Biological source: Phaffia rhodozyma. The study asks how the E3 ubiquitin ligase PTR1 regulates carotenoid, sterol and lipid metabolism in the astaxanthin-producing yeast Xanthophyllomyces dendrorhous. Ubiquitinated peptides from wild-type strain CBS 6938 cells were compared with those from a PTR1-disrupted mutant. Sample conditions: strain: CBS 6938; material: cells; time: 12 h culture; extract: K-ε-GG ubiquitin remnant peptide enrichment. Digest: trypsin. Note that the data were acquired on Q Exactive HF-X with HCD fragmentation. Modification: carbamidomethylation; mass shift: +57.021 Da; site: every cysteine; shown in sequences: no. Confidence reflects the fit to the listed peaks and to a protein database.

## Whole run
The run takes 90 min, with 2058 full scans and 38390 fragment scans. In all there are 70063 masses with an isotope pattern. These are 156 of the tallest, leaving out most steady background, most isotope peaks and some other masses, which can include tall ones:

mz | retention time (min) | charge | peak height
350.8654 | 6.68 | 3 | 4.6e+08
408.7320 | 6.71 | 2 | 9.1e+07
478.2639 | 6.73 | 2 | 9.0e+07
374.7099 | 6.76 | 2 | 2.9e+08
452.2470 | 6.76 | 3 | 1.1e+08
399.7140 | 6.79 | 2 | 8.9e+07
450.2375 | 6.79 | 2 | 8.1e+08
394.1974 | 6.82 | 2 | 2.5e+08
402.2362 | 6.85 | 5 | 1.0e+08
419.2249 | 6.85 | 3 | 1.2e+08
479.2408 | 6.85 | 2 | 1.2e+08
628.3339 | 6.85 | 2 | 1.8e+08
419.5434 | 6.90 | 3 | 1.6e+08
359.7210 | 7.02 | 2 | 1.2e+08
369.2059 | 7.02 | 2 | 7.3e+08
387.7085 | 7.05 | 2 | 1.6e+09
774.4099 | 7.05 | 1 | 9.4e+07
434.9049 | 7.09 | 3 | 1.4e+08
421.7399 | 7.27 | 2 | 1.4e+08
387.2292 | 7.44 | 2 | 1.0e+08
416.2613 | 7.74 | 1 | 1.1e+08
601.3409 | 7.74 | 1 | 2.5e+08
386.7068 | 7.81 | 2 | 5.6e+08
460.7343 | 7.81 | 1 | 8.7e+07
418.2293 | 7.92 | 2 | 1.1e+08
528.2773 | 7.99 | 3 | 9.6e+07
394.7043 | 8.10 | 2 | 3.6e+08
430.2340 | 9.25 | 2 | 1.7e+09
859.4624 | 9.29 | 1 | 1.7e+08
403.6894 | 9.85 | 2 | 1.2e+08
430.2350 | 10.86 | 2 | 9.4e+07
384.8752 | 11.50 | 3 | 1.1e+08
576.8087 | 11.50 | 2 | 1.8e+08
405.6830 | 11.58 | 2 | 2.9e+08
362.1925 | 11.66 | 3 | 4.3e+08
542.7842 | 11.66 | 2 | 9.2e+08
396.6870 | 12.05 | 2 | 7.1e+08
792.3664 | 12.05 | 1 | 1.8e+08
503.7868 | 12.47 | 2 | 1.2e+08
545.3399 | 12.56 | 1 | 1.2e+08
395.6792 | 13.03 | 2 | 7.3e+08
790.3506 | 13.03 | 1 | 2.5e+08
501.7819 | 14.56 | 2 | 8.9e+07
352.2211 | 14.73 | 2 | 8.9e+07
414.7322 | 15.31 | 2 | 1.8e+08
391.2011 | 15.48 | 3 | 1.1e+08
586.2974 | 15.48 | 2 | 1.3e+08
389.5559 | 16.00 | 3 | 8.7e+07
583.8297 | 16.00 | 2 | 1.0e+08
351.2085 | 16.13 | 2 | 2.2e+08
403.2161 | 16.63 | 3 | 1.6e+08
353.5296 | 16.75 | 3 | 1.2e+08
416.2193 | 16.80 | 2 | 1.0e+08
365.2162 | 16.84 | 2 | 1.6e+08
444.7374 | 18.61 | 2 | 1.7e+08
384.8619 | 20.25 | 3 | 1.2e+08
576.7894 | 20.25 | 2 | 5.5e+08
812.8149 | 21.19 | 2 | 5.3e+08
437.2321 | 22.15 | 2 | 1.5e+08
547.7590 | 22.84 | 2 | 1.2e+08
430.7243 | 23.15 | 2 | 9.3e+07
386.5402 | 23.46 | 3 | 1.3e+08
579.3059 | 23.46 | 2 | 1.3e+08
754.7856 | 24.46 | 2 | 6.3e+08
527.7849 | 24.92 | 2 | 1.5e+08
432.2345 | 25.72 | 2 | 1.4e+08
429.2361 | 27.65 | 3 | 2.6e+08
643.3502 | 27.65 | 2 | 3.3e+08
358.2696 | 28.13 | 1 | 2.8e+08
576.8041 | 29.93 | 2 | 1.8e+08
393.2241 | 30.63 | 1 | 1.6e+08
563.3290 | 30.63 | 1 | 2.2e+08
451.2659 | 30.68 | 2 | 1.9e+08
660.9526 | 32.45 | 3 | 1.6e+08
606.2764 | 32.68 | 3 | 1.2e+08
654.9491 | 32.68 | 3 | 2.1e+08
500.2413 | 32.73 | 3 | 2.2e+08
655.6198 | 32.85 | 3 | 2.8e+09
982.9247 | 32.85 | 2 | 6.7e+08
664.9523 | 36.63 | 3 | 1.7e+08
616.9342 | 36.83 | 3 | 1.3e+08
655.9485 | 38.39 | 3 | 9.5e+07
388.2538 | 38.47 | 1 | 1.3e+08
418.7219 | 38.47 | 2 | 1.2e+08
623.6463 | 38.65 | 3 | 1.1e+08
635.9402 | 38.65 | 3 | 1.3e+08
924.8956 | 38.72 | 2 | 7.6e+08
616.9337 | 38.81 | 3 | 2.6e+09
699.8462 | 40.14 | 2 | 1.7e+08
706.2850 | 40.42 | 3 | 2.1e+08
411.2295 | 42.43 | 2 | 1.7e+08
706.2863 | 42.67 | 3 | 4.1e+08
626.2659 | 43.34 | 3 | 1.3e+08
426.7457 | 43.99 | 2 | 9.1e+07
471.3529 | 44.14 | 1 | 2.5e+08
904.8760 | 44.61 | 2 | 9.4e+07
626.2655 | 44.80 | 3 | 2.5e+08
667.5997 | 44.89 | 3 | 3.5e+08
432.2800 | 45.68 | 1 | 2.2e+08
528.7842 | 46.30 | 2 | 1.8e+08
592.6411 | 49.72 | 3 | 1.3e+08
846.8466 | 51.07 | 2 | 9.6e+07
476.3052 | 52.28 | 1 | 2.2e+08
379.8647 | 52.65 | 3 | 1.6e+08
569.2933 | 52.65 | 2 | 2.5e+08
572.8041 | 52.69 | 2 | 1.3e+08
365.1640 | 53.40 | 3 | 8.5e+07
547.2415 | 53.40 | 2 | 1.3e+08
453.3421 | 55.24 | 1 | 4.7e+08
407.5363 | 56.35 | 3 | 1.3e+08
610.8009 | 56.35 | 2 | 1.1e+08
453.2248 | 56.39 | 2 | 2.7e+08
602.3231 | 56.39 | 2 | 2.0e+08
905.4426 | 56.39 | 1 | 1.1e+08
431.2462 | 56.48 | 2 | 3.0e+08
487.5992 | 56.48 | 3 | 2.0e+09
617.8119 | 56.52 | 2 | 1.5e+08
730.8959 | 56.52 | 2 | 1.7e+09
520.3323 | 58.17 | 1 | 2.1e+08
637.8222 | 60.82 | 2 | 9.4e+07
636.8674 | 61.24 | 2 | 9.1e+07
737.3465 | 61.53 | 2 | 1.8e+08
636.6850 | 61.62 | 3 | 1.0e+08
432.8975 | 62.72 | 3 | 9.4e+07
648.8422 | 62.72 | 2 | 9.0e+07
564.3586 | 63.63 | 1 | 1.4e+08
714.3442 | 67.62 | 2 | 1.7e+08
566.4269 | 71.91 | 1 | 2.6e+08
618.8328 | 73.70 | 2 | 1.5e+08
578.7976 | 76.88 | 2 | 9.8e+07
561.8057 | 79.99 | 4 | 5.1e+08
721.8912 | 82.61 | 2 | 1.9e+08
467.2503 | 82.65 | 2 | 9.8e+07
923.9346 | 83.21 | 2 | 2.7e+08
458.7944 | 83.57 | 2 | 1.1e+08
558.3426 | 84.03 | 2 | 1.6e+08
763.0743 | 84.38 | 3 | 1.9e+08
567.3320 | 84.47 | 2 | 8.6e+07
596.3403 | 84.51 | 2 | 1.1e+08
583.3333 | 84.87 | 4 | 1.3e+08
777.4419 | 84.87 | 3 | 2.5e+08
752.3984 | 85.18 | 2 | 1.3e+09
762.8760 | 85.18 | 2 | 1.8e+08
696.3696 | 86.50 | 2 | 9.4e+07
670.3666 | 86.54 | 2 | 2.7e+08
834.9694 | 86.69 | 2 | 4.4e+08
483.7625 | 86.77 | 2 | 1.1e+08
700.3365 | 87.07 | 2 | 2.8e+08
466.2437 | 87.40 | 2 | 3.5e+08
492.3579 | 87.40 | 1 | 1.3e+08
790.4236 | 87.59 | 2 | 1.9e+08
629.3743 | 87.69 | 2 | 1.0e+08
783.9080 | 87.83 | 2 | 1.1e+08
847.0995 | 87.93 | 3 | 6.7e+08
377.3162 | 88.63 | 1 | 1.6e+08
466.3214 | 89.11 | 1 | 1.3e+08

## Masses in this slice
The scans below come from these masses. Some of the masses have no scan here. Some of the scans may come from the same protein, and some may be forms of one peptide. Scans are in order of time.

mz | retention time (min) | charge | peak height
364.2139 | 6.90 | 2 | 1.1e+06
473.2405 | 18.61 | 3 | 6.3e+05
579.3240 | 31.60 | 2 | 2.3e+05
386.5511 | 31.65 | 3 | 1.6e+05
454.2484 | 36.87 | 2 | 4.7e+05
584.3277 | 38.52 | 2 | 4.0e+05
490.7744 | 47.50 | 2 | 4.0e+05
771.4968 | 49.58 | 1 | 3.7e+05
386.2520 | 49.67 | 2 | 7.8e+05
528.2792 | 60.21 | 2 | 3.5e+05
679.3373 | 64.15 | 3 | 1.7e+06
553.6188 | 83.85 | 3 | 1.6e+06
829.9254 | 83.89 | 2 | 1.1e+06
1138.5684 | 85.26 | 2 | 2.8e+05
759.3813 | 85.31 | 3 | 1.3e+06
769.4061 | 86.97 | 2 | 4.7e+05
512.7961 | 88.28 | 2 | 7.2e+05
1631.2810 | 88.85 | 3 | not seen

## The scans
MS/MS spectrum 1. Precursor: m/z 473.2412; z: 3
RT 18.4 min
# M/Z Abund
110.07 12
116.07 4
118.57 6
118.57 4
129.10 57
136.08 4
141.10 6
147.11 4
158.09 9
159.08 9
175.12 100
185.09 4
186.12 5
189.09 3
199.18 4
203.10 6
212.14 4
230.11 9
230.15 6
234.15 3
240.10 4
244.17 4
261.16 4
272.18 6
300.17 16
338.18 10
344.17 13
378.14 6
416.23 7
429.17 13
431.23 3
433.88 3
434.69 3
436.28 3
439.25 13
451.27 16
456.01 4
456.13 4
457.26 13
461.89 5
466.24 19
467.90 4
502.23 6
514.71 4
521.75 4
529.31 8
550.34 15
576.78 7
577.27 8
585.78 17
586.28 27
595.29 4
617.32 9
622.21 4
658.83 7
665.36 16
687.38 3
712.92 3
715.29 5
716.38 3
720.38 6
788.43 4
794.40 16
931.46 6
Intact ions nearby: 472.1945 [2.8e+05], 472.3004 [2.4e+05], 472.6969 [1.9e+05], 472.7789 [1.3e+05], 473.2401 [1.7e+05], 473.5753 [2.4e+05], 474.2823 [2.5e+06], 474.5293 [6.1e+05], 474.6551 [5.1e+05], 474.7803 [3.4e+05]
Ions assigned: 110.07 = immonium H | 136.08 = immonium Y | 158.09 = y1-NH3 | 175.12 = y1 | 212.14 = b2-H2O | 230.15 = b2 | 338.18 = y2 | 434.69 = b7^2 | 451.27 = y3 | 466.24 = y7^2 | 521.75 = y8-H2O^2 | 550.34 = y4 | 585.78 = y9-H2O^2 | 586.28 = y9-NH3^2 | 658.83 = y10^2 | 665.36 = y5 | 794.40 = y6 | 931.46 = y7
Candidate: TKQEHEDVLYR (confidence 0.99)
From: Sterile alpha motif, type 2 (A0A0F7SWL7, Phaffia rhodozyma)

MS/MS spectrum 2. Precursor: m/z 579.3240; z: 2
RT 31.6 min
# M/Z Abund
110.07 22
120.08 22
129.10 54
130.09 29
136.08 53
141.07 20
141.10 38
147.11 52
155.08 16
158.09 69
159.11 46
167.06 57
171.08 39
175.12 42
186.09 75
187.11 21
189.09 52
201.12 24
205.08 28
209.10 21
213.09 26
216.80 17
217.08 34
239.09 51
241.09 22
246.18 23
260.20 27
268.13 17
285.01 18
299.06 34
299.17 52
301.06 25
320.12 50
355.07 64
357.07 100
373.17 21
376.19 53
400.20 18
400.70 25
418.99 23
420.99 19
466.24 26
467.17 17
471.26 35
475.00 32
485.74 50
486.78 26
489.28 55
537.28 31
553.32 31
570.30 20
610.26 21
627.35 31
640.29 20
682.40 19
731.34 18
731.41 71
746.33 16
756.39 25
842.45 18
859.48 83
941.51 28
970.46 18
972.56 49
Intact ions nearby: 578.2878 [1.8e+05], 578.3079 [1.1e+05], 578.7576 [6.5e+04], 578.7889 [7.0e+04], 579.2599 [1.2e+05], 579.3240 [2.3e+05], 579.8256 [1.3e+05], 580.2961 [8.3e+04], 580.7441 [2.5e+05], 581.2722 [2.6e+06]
Ions assigned: 158.09 = a2 | 175.12 = y1 | 186.09 = b2 | 299.17 = b3 | 376.19 = y3 | 486.78 = y7^2 | 489.28 = y4 | 731.41 = y5 | 842.45 = y6-NH3 | 859.48 = y6 | 972.56 = y7
Candidate: NALQK[+114.0429]LSNR (confidence 0.99)
From: COP9 signalosome complex subunit 6 (A0A0F7SXN4, Phaffia rhodozyma)

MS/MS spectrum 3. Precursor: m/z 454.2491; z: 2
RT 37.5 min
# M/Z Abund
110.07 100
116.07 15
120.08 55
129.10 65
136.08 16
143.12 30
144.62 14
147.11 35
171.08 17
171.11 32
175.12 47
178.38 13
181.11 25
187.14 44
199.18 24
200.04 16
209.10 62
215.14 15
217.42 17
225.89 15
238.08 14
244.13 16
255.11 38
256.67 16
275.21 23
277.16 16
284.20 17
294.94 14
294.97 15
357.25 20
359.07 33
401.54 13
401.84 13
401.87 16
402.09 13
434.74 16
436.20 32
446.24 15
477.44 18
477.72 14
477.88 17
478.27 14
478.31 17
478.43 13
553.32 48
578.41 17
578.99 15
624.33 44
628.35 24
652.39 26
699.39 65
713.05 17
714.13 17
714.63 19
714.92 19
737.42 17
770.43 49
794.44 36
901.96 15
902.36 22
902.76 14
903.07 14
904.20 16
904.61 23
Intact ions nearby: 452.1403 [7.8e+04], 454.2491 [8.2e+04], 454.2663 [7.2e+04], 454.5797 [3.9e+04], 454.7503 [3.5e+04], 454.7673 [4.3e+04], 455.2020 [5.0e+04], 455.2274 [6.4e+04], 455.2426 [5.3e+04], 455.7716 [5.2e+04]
Ions assigned: 110.07 = immonium H | 175.12 = y1 | 181.11 = a2 | 209.10 = b2 | 553.32 = y4-H2O | 628.35 = y5 | 699.39 = y6 | 770.43 = y7
Candidate: HAAGLPWR (confidence 0.95)
From: Pentatricopeptide repeat (A0A0F7SVY2, Phaffia rhodozyma)

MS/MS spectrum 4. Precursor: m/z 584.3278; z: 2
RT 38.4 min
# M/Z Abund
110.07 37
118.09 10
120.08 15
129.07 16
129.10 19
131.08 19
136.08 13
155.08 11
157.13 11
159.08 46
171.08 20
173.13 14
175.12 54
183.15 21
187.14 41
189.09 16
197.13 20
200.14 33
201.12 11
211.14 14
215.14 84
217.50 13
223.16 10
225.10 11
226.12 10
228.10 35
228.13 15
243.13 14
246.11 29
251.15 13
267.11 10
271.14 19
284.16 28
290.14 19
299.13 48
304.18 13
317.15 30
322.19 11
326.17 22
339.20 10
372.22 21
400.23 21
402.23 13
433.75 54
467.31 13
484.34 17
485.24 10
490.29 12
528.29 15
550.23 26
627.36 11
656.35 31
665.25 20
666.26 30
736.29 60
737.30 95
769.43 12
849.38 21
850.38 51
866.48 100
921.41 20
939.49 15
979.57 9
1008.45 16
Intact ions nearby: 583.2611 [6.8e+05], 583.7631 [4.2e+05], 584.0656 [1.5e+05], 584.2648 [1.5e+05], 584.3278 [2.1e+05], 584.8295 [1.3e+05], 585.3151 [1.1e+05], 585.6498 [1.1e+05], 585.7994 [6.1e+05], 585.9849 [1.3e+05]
Ions assigned: 171.08 = b2-H2O | 175.12 = y1 | 189.09 = b2 | 284.16 = b3-H2O | 339.20 = internal PLQ | 400.23 = y3 | 433.75 = y7^2 | 490.29 = y8^2 | 528.29 = y4 | 656.35 = y5 | 769.43 = y6 | 866.48 = y7 | 979.57 = y8
Candidate: STLPLQQPQR (confidence 0.99)
From: Sterile alpha motif, type 2 (A0A0F7SWL7, Phaffia rhodozyma)
Apparently also in the isolation window: TGSAIADMEDR (2+), giving 159.08 = b2 | 246.11 = b3 | 290.14 = y2 | 317.15 = b4 | 550.23 = y4 | 665.25 = y5 | 736.29 = y6 | 849.38 = y7

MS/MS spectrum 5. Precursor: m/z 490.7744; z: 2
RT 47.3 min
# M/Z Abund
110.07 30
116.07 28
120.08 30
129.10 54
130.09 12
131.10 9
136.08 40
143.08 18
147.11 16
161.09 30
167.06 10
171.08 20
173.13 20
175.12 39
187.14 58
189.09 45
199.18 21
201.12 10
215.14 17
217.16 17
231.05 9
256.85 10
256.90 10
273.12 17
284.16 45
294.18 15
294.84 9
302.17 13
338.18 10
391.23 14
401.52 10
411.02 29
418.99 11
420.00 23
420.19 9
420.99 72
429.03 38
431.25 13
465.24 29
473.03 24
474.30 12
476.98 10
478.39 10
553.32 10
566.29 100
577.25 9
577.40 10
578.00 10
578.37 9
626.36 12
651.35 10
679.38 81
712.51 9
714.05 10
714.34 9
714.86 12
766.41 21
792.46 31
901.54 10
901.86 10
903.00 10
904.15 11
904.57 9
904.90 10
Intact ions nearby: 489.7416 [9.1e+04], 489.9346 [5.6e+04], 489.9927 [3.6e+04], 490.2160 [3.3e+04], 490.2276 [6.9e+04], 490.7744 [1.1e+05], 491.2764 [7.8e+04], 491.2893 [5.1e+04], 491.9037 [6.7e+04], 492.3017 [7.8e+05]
Ions assigned: 120.08 = immonium F | 129.10 = y1-H2O | 130.09 = y1-NH3 | 147.11 = y1 | 161.09 = a2 | 171.08 = b2-H2O | 189.09 = b2 | 273.12 = internal TGN | 284.16 = b3-H2O | 294.18 = y2 | 302.17 = b3 | 420.19 = internal TGNF | 465.24 = y4 | 566.29 = y5 | 679.38 = y6 | 792.46 = y7
Candidate: STIITGNFK (confidence 0.99)
From: Cell cycle-associated protein Mob1-1 (A0A0F7SJ51, Phaffia rhodozyma)

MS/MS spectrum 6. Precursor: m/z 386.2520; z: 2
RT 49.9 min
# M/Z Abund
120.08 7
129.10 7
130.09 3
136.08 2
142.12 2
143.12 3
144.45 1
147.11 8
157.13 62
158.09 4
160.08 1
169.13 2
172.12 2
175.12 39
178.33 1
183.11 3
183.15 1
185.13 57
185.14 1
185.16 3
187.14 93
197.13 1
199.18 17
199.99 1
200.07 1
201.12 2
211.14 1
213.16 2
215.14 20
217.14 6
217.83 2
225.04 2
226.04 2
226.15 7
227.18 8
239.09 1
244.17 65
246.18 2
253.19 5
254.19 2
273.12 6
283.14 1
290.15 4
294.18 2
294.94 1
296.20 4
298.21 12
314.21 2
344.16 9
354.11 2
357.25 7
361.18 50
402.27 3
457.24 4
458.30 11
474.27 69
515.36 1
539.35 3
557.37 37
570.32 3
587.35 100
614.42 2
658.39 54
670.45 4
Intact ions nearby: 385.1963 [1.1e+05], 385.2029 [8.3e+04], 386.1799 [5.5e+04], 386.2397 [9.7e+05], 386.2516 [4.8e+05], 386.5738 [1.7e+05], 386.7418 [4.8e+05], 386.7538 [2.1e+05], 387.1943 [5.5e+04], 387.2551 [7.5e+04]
Ions assigned: 129.10 = y1-H2O | 130.09 = y1-NH3 | 147.11 = y1 | 187.14 = a2 | 197.13 = b2-H2O | 215.14 = b2 | 226.15 = y2-H2O | 244.17 = y2 | 296.20 = b3-H2O | 314.21 = b3 | 357.25 = y3 | 458.30 = y4 | 539.35 = y5-H2O | 557.37 = y5 | 670.45 = y6
Candidate: TLVTLPK (confidence 0.99)
From: Cell cycle-associated protein Mob1-1 (A0A0F7SJ51, Phaffia rhodozyma)
Apparently also in the isolation window: LALLADR (2+), giving 175.12 = y1 | 185.13 = b2 | 290.15 = y2 | 298.21 = b3 | 361.18 = y3 | 474.27 = y4 | 587.35 = y5 | 658.39 = y6

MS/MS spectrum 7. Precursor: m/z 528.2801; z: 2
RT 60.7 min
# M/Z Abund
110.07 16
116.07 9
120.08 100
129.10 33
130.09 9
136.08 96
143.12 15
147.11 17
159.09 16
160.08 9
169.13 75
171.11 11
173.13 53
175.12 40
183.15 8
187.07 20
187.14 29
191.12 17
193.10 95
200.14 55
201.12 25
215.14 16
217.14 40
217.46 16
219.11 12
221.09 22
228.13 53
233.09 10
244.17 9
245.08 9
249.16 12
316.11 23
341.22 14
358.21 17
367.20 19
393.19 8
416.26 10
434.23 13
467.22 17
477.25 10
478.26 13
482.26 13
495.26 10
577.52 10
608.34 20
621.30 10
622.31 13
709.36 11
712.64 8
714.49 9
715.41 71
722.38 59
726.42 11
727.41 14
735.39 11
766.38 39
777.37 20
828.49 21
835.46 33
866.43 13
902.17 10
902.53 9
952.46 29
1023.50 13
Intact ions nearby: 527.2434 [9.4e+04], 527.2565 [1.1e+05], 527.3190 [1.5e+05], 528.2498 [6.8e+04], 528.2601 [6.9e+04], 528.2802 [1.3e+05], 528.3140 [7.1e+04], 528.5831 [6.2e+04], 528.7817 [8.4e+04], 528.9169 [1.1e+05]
Ions assigned: 129.10 = y1-H2O | 130.09 = y1-NH3 | 136.08 = immonium Y | 147.11 = y1 | 193.10 = a2 | 221.09 = b2 | 341.22 = internal INL | 367.20 = y3 | 477.25 = y4-H2O | 495.26 = y4 | 608.34 = y5 | 722.38 = y6 | 835.46 = y7
Candidate: GYINLQGYK (confidence 0.99)
From: Sterile alpha motif, type 2 (A0A0F7SWL7, Phaffia rhodozyma)

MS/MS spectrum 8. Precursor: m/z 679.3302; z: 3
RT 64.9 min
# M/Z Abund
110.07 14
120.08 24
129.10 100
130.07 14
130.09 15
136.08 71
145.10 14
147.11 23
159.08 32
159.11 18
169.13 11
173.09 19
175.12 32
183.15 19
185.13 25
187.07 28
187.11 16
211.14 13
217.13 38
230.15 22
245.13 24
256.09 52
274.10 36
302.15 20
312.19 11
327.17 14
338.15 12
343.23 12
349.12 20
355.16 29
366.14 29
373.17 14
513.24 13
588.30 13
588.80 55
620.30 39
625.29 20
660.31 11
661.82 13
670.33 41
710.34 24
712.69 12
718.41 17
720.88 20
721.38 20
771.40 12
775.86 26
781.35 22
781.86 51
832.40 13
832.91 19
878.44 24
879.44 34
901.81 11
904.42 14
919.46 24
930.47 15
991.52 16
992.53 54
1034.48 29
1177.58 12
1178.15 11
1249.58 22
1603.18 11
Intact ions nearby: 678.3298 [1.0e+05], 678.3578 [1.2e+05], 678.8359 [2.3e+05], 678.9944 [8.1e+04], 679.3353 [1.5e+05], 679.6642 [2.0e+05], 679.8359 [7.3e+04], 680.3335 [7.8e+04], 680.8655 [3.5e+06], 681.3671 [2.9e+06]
Ions assigned: 159.08 = a2 | 175.12 = y1 | 187.07 = b2 | 256.09 = b3-H2O | 274.10 = b3 | 302.15 = internal LMG | 355.16 = b4-H2O | 373.17 = b4 | 588.30 = y15^3 | 620.30 = y5 | 625.29 = y10^2 | 710.34 = y12^2 | 775.86 = y13^2 | 832.40 = y14^2 | 832.91 = y14^2 isotope | 919.46 = y7 | 1034.48 = y8 | 1249.58 = y10
Candidate: DASVLMGLSQDGK[+114.0429]SETQR (confidence 0.99)
From: Sterile alpha motif, type 2 (A0A0F7SWL7, Phaffia rhodozyma)

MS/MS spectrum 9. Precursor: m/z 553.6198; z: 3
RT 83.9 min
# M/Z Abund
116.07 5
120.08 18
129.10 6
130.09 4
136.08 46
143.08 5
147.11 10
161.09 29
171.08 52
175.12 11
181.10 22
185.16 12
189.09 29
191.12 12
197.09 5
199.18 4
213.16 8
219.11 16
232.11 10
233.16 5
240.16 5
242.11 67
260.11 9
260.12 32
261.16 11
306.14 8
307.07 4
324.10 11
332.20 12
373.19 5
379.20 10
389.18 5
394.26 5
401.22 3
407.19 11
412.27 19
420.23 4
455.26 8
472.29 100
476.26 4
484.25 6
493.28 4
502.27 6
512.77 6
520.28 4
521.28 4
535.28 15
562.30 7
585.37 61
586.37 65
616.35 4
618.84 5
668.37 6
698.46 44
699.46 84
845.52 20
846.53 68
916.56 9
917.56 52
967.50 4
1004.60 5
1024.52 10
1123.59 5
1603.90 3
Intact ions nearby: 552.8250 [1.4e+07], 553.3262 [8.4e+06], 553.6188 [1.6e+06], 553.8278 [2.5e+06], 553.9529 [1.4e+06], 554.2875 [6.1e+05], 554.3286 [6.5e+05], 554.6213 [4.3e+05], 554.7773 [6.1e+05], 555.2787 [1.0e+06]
Ions assigned: 120.08 = immonium F | 129.10 = y1-H2O | 130.09 = y1-NH3 | 136.08 = immonium Y | 147.11 = y1 | 324.10 = b2 | 484.25 = y7^2 | 512.77 = y8^2 | 562.30 = y9^2 | 618.84 = y10^2 | 668.37 = y11^2 | 967.50 = y7 | 1024.52 = y8 | 1123.59 = y9
Candidate: YCVLVGPHFYYLK (confidence 0.90)
From: Sterile alpha motif, type 2 (A0A0F7SWL7, Phaffia rhodozyma)

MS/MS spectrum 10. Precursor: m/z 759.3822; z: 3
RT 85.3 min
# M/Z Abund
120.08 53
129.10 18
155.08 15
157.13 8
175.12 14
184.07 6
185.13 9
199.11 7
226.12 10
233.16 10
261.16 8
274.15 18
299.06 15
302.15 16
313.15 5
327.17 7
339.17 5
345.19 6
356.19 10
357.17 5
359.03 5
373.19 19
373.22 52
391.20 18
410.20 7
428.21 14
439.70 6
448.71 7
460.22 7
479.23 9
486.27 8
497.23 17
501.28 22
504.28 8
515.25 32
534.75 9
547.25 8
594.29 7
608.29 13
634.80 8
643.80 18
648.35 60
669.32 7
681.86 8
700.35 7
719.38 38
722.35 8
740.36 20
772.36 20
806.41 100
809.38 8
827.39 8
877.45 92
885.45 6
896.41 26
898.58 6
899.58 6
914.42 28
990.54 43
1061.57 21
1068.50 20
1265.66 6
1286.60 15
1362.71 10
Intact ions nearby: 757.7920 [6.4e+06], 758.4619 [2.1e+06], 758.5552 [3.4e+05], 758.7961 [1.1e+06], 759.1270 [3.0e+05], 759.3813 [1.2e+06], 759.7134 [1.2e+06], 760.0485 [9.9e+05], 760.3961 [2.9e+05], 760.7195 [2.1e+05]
Ions assigned: 120.08 = immonium F | 155.08 = internal PG | 157.13 = internal AL-CO | 175.12 = y1 | 185.13 = internal AL | 199.11 = b2 | 226.12 = internal QP | 302.15 = internal PGF | 313.15 = internal ASPG | 327.17 = internal QPT | 339.17 = b4-H2O | 356.19 = y3-NH3 | 357.17 = b4 | 373.19 = internal FQP | 373.22 = y3 | 410.20 = b5-H2O | 428.21 = b5 | 486.27 = internal PGFAL | 497.23 = b6-H2O | 501.28 = y4 | 515.25 = b6 | 594.29 = b7-H2O | 648.35 = y5 | 669.32 = b8 | 681.86 = y13^2 | 719.38 = y6 | 722.35 = b9-H2O | 740.36 = b9 | 806.41 = y7 | 809.38 = b10-H2O | 827.39 = b10 | 877.45 = y8 | 896.41 = b11-H2O | 914.42 = b11 | 990.54 = y9 | 1061.57 = y10 | 1068.50 = b13 | 1265.66 = y12 | 1286.60 = b15 | 1362.71 = y13
Candidate: TPSAASPGASSPGFALASAFQPTR (confidence 0.95)
From: Sterile alpha motif, type 2 (A0A0F7SWL7, Phaffia rhodozyma)

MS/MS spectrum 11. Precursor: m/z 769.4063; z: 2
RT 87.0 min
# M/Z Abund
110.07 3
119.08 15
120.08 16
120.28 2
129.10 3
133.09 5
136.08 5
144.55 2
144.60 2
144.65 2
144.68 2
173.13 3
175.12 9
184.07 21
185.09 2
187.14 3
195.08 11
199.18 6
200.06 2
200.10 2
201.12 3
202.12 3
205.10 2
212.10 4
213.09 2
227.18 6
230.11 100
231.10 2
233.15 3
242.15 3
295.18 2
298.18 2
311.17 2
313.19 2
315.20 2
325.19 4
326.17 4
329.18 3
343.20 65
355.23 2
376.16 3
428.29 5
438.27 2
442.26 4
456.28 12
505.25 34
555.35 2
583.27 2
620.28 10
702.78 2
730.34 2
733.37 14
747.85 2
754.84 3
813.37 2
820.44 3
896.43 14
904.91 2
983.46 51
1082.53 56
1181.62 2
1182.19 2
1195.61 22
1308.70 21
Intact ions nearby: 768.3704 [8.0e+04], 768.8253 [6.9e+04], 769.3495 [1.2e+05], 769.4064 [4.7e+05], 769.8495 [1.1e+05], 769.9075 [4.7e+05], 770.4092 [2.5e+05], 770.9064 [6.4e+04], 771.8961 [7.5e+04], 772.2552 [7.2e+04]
Ions assigned: 136.08 = immonium Y | 175.12 = y1 | 199.18 = internal LI-CO | 202.12 = a2 | 212.10 = b2-H2O | 213.09 = b2-NH3 | 227.18 = internal LI | 230.11 = b2 | 242.15 = internal QL | 315.20 = a3 | 325.19 = b3-H2O | 326.17 = b3-NH3 | 343.20 = b3 | 355.23 = internal QLI | 428.29 = a4 | 438.27 = b4-H2O | 456.28 = b4 | 505.25 = y4 | 555.35 = b5 | 620.28 = y5 | 733.37 = y6 | 896.43 = y7 | 983.46 = y8 | 1082.53 = y9 | 1195.61 = y10 | 1308.70 = y11
Candidate: TQLIVSYLDGCLR (confidence 0.99)
From: COP9 signalosome complex subunit 6 (A0A0F7SXN4, Phaffia rhodozyma)

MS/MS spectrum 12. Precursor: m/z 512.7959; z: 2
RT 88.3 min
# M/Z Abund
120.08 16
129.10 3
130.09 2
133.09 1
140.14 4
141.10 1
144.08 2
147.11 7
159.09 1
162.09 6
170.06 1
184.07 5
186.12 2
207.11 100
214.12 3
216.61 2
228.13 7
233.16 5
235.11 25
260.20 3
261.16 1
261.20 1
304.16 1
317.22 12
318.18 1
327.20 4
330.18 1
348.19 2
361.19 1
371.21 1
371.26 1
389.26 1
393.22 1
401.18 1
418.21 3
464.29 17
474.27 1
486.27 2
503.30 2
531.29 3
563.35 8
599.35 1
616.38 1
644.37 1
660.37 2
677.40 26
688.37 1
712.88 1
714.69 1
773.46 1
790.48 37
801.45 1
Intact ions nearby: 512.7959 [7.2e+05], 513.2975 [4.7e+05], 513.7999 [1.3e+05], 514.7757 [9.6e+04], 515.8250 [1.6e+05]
Ions assigned: 120.08 = immonium F | 129.10 = y1-H2O | 130.09 = y1-NH3 | 147.11 = y1 | 186.12 = internal NV-CO | 207.11 = a2 | 214.12 = internal NV | 228.13 = internal LN | 233.16 = internal FL-CO | 235.11 = b2 | 260.20 = y2 | 261.16 = internal FL | 304.16 = internal VFG | 317.22 = y3 | 318.18 = internal FGL | 327.20 = internal LNV | 330.18 = b3-H2O | 348.19 = b3 | 361.19 = internal NVF | 418.21 = internal NVFG | 464.29 = y4 | 474.27 = internal FLNV | 563.35 = y5 | 660.37 = y6-NH3 | 677.40 = y6 | 773.46 = y7-NH3 | 790.48 = y7
Candidate: SFLNVFGLK (confidence 0.99)
From: Pentatricopeptide repeat (A0A0F7SVY2, Phaffia rhodozyma)

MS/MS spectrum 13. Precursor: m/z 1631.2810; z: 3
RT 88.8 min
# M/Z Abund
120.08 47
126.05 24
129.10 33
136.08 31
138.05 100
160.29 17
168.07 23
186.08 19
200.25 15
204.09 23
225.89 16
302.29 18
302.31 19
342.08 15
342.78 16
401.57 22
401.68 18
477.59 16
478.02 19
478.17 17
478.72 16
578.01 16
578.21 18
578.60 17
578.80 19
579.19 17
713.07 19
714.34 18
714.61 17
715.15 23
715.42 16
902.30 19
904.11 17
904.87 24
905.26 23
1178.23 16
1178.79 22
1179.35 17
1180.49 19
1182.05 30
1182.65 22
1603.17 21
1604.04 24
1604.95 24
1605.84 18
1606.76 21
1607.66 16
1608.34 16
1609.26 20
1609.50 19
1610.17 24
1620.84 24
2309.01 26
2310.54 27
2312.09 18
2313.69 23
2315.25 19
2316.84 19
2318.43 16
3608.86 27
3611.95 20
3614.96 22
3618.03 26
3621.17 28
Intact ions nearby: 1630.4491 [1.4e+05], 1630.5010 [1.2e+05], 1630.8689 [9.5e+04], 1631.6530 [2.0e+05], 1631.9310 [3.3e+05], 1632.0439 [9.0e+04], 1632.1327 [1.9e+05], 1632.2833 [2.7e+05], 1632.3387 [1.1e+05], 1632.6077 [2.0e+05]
Ions assigned: none
Candidate: none found

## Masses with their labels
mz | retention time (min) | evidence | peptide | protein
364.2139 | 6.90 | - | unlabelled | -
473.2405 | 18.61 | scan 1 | TKQEHEDVLYR | Sterile alpha motif, type 2 (A0A0F7SWL7)
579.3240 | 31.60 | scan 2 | NALQK[+114.0429]LSNR | COP9 signalosome complex subunit 6 (A0A0F7SXN4)
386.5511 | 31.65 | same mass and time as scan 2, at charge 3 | NALQK[+114.0429]LSNR | COP9 signalosome complex subunit 6 (A0A0F7SXN4)
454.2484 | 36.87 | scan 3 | HAAGLPWR | Pentatricopeptide repeat (A0A0F7SVY2)
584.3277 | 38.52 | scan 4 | STLPLQQPQR | Sterile alpha motif, type 2 (A0A0F7SWL7)
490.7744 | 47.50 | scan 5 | STIITGNFK | Cell cycle-associated protein Mob1-1 (A0A0F7SJ51)
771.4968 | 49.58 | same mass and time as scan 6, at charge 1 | TLVTLPK | Cell cycle-associated protein Mob1-1 (A0A0F7SJ51)
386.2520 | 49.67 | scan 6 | TLVTLPK | Cell cycle-associated protein Mob1-1 (A0A0F7SJ51)
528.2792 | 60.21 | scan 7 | GYINLQGYK | Sterile alpha motif, type 2 (A0A0F7SWL7)
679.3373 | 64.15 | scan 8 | DASVLMGLSQDGK[+114.0429]SETQR | Sterile alpha motif, type 2 (A0A0F7SWL7)
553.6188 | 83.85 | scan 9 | YCVLVGPHFYYLK | Sterile alpha motif, type 2 (A0A0F7SWL7)
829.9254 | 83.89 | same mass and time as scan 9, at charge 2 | YCVLVGPHFYYLK | Sterile alpha motif, type 2 (A0A0F7SWL7)
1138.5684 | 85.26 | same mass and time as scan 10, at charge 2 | TPSAASPGASSPGFALASAFQPTR | Sterile alpha motif, type 2 (A0A0F7SWL7)
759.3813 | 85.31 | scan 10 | TPSAASPGASSPGFALASAFQPTR | Sterile alpha motif, type 2 (A0A0F7SWL7)
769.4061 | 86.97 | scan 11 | TQLIVSYLDGCLR | COP9 signalosome complex subunit 6 (A0A0F7SXN4)
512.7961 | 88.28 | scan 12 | SFLNVFGLK | Pentatricopeptide repeat (A0A0F7SVY2)
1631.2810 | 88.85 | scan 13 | unlabelled | -

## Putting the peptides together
- Scans 1, 4, 7, 8, 9 and 10: 6 peptides of Sterile alpha motif, type 2 (A0A0F7SWL7, Phaffia rhodozyma). These scans cover residues 476-485, 752-775, 971-983, 992-1000, 1102-1119 and 1221-1231 of its 1273 residues.
- Scans 2 and 11: 2 peptides of COP9 signalosome complex subunit 6 (A0A0F7SXN4, Phaffia rhodozyma). These scans cover residues 249-270 of its 371 residues.
- Scans 3 and 12: 2 peptides of Pentatricopeptide repeat (A0A0F7SVY2, Phaffia rhodozyma). These scans cover residues 308-315 and 615-623 of its 641 residues.
- Scans 5 and 6: 2 peptides of Cell cycle-associated protein Mob1-1 (A0A0F7SJ51, Phaffia rhodozyma). These scans cover residues 61-76 of its 252 residues.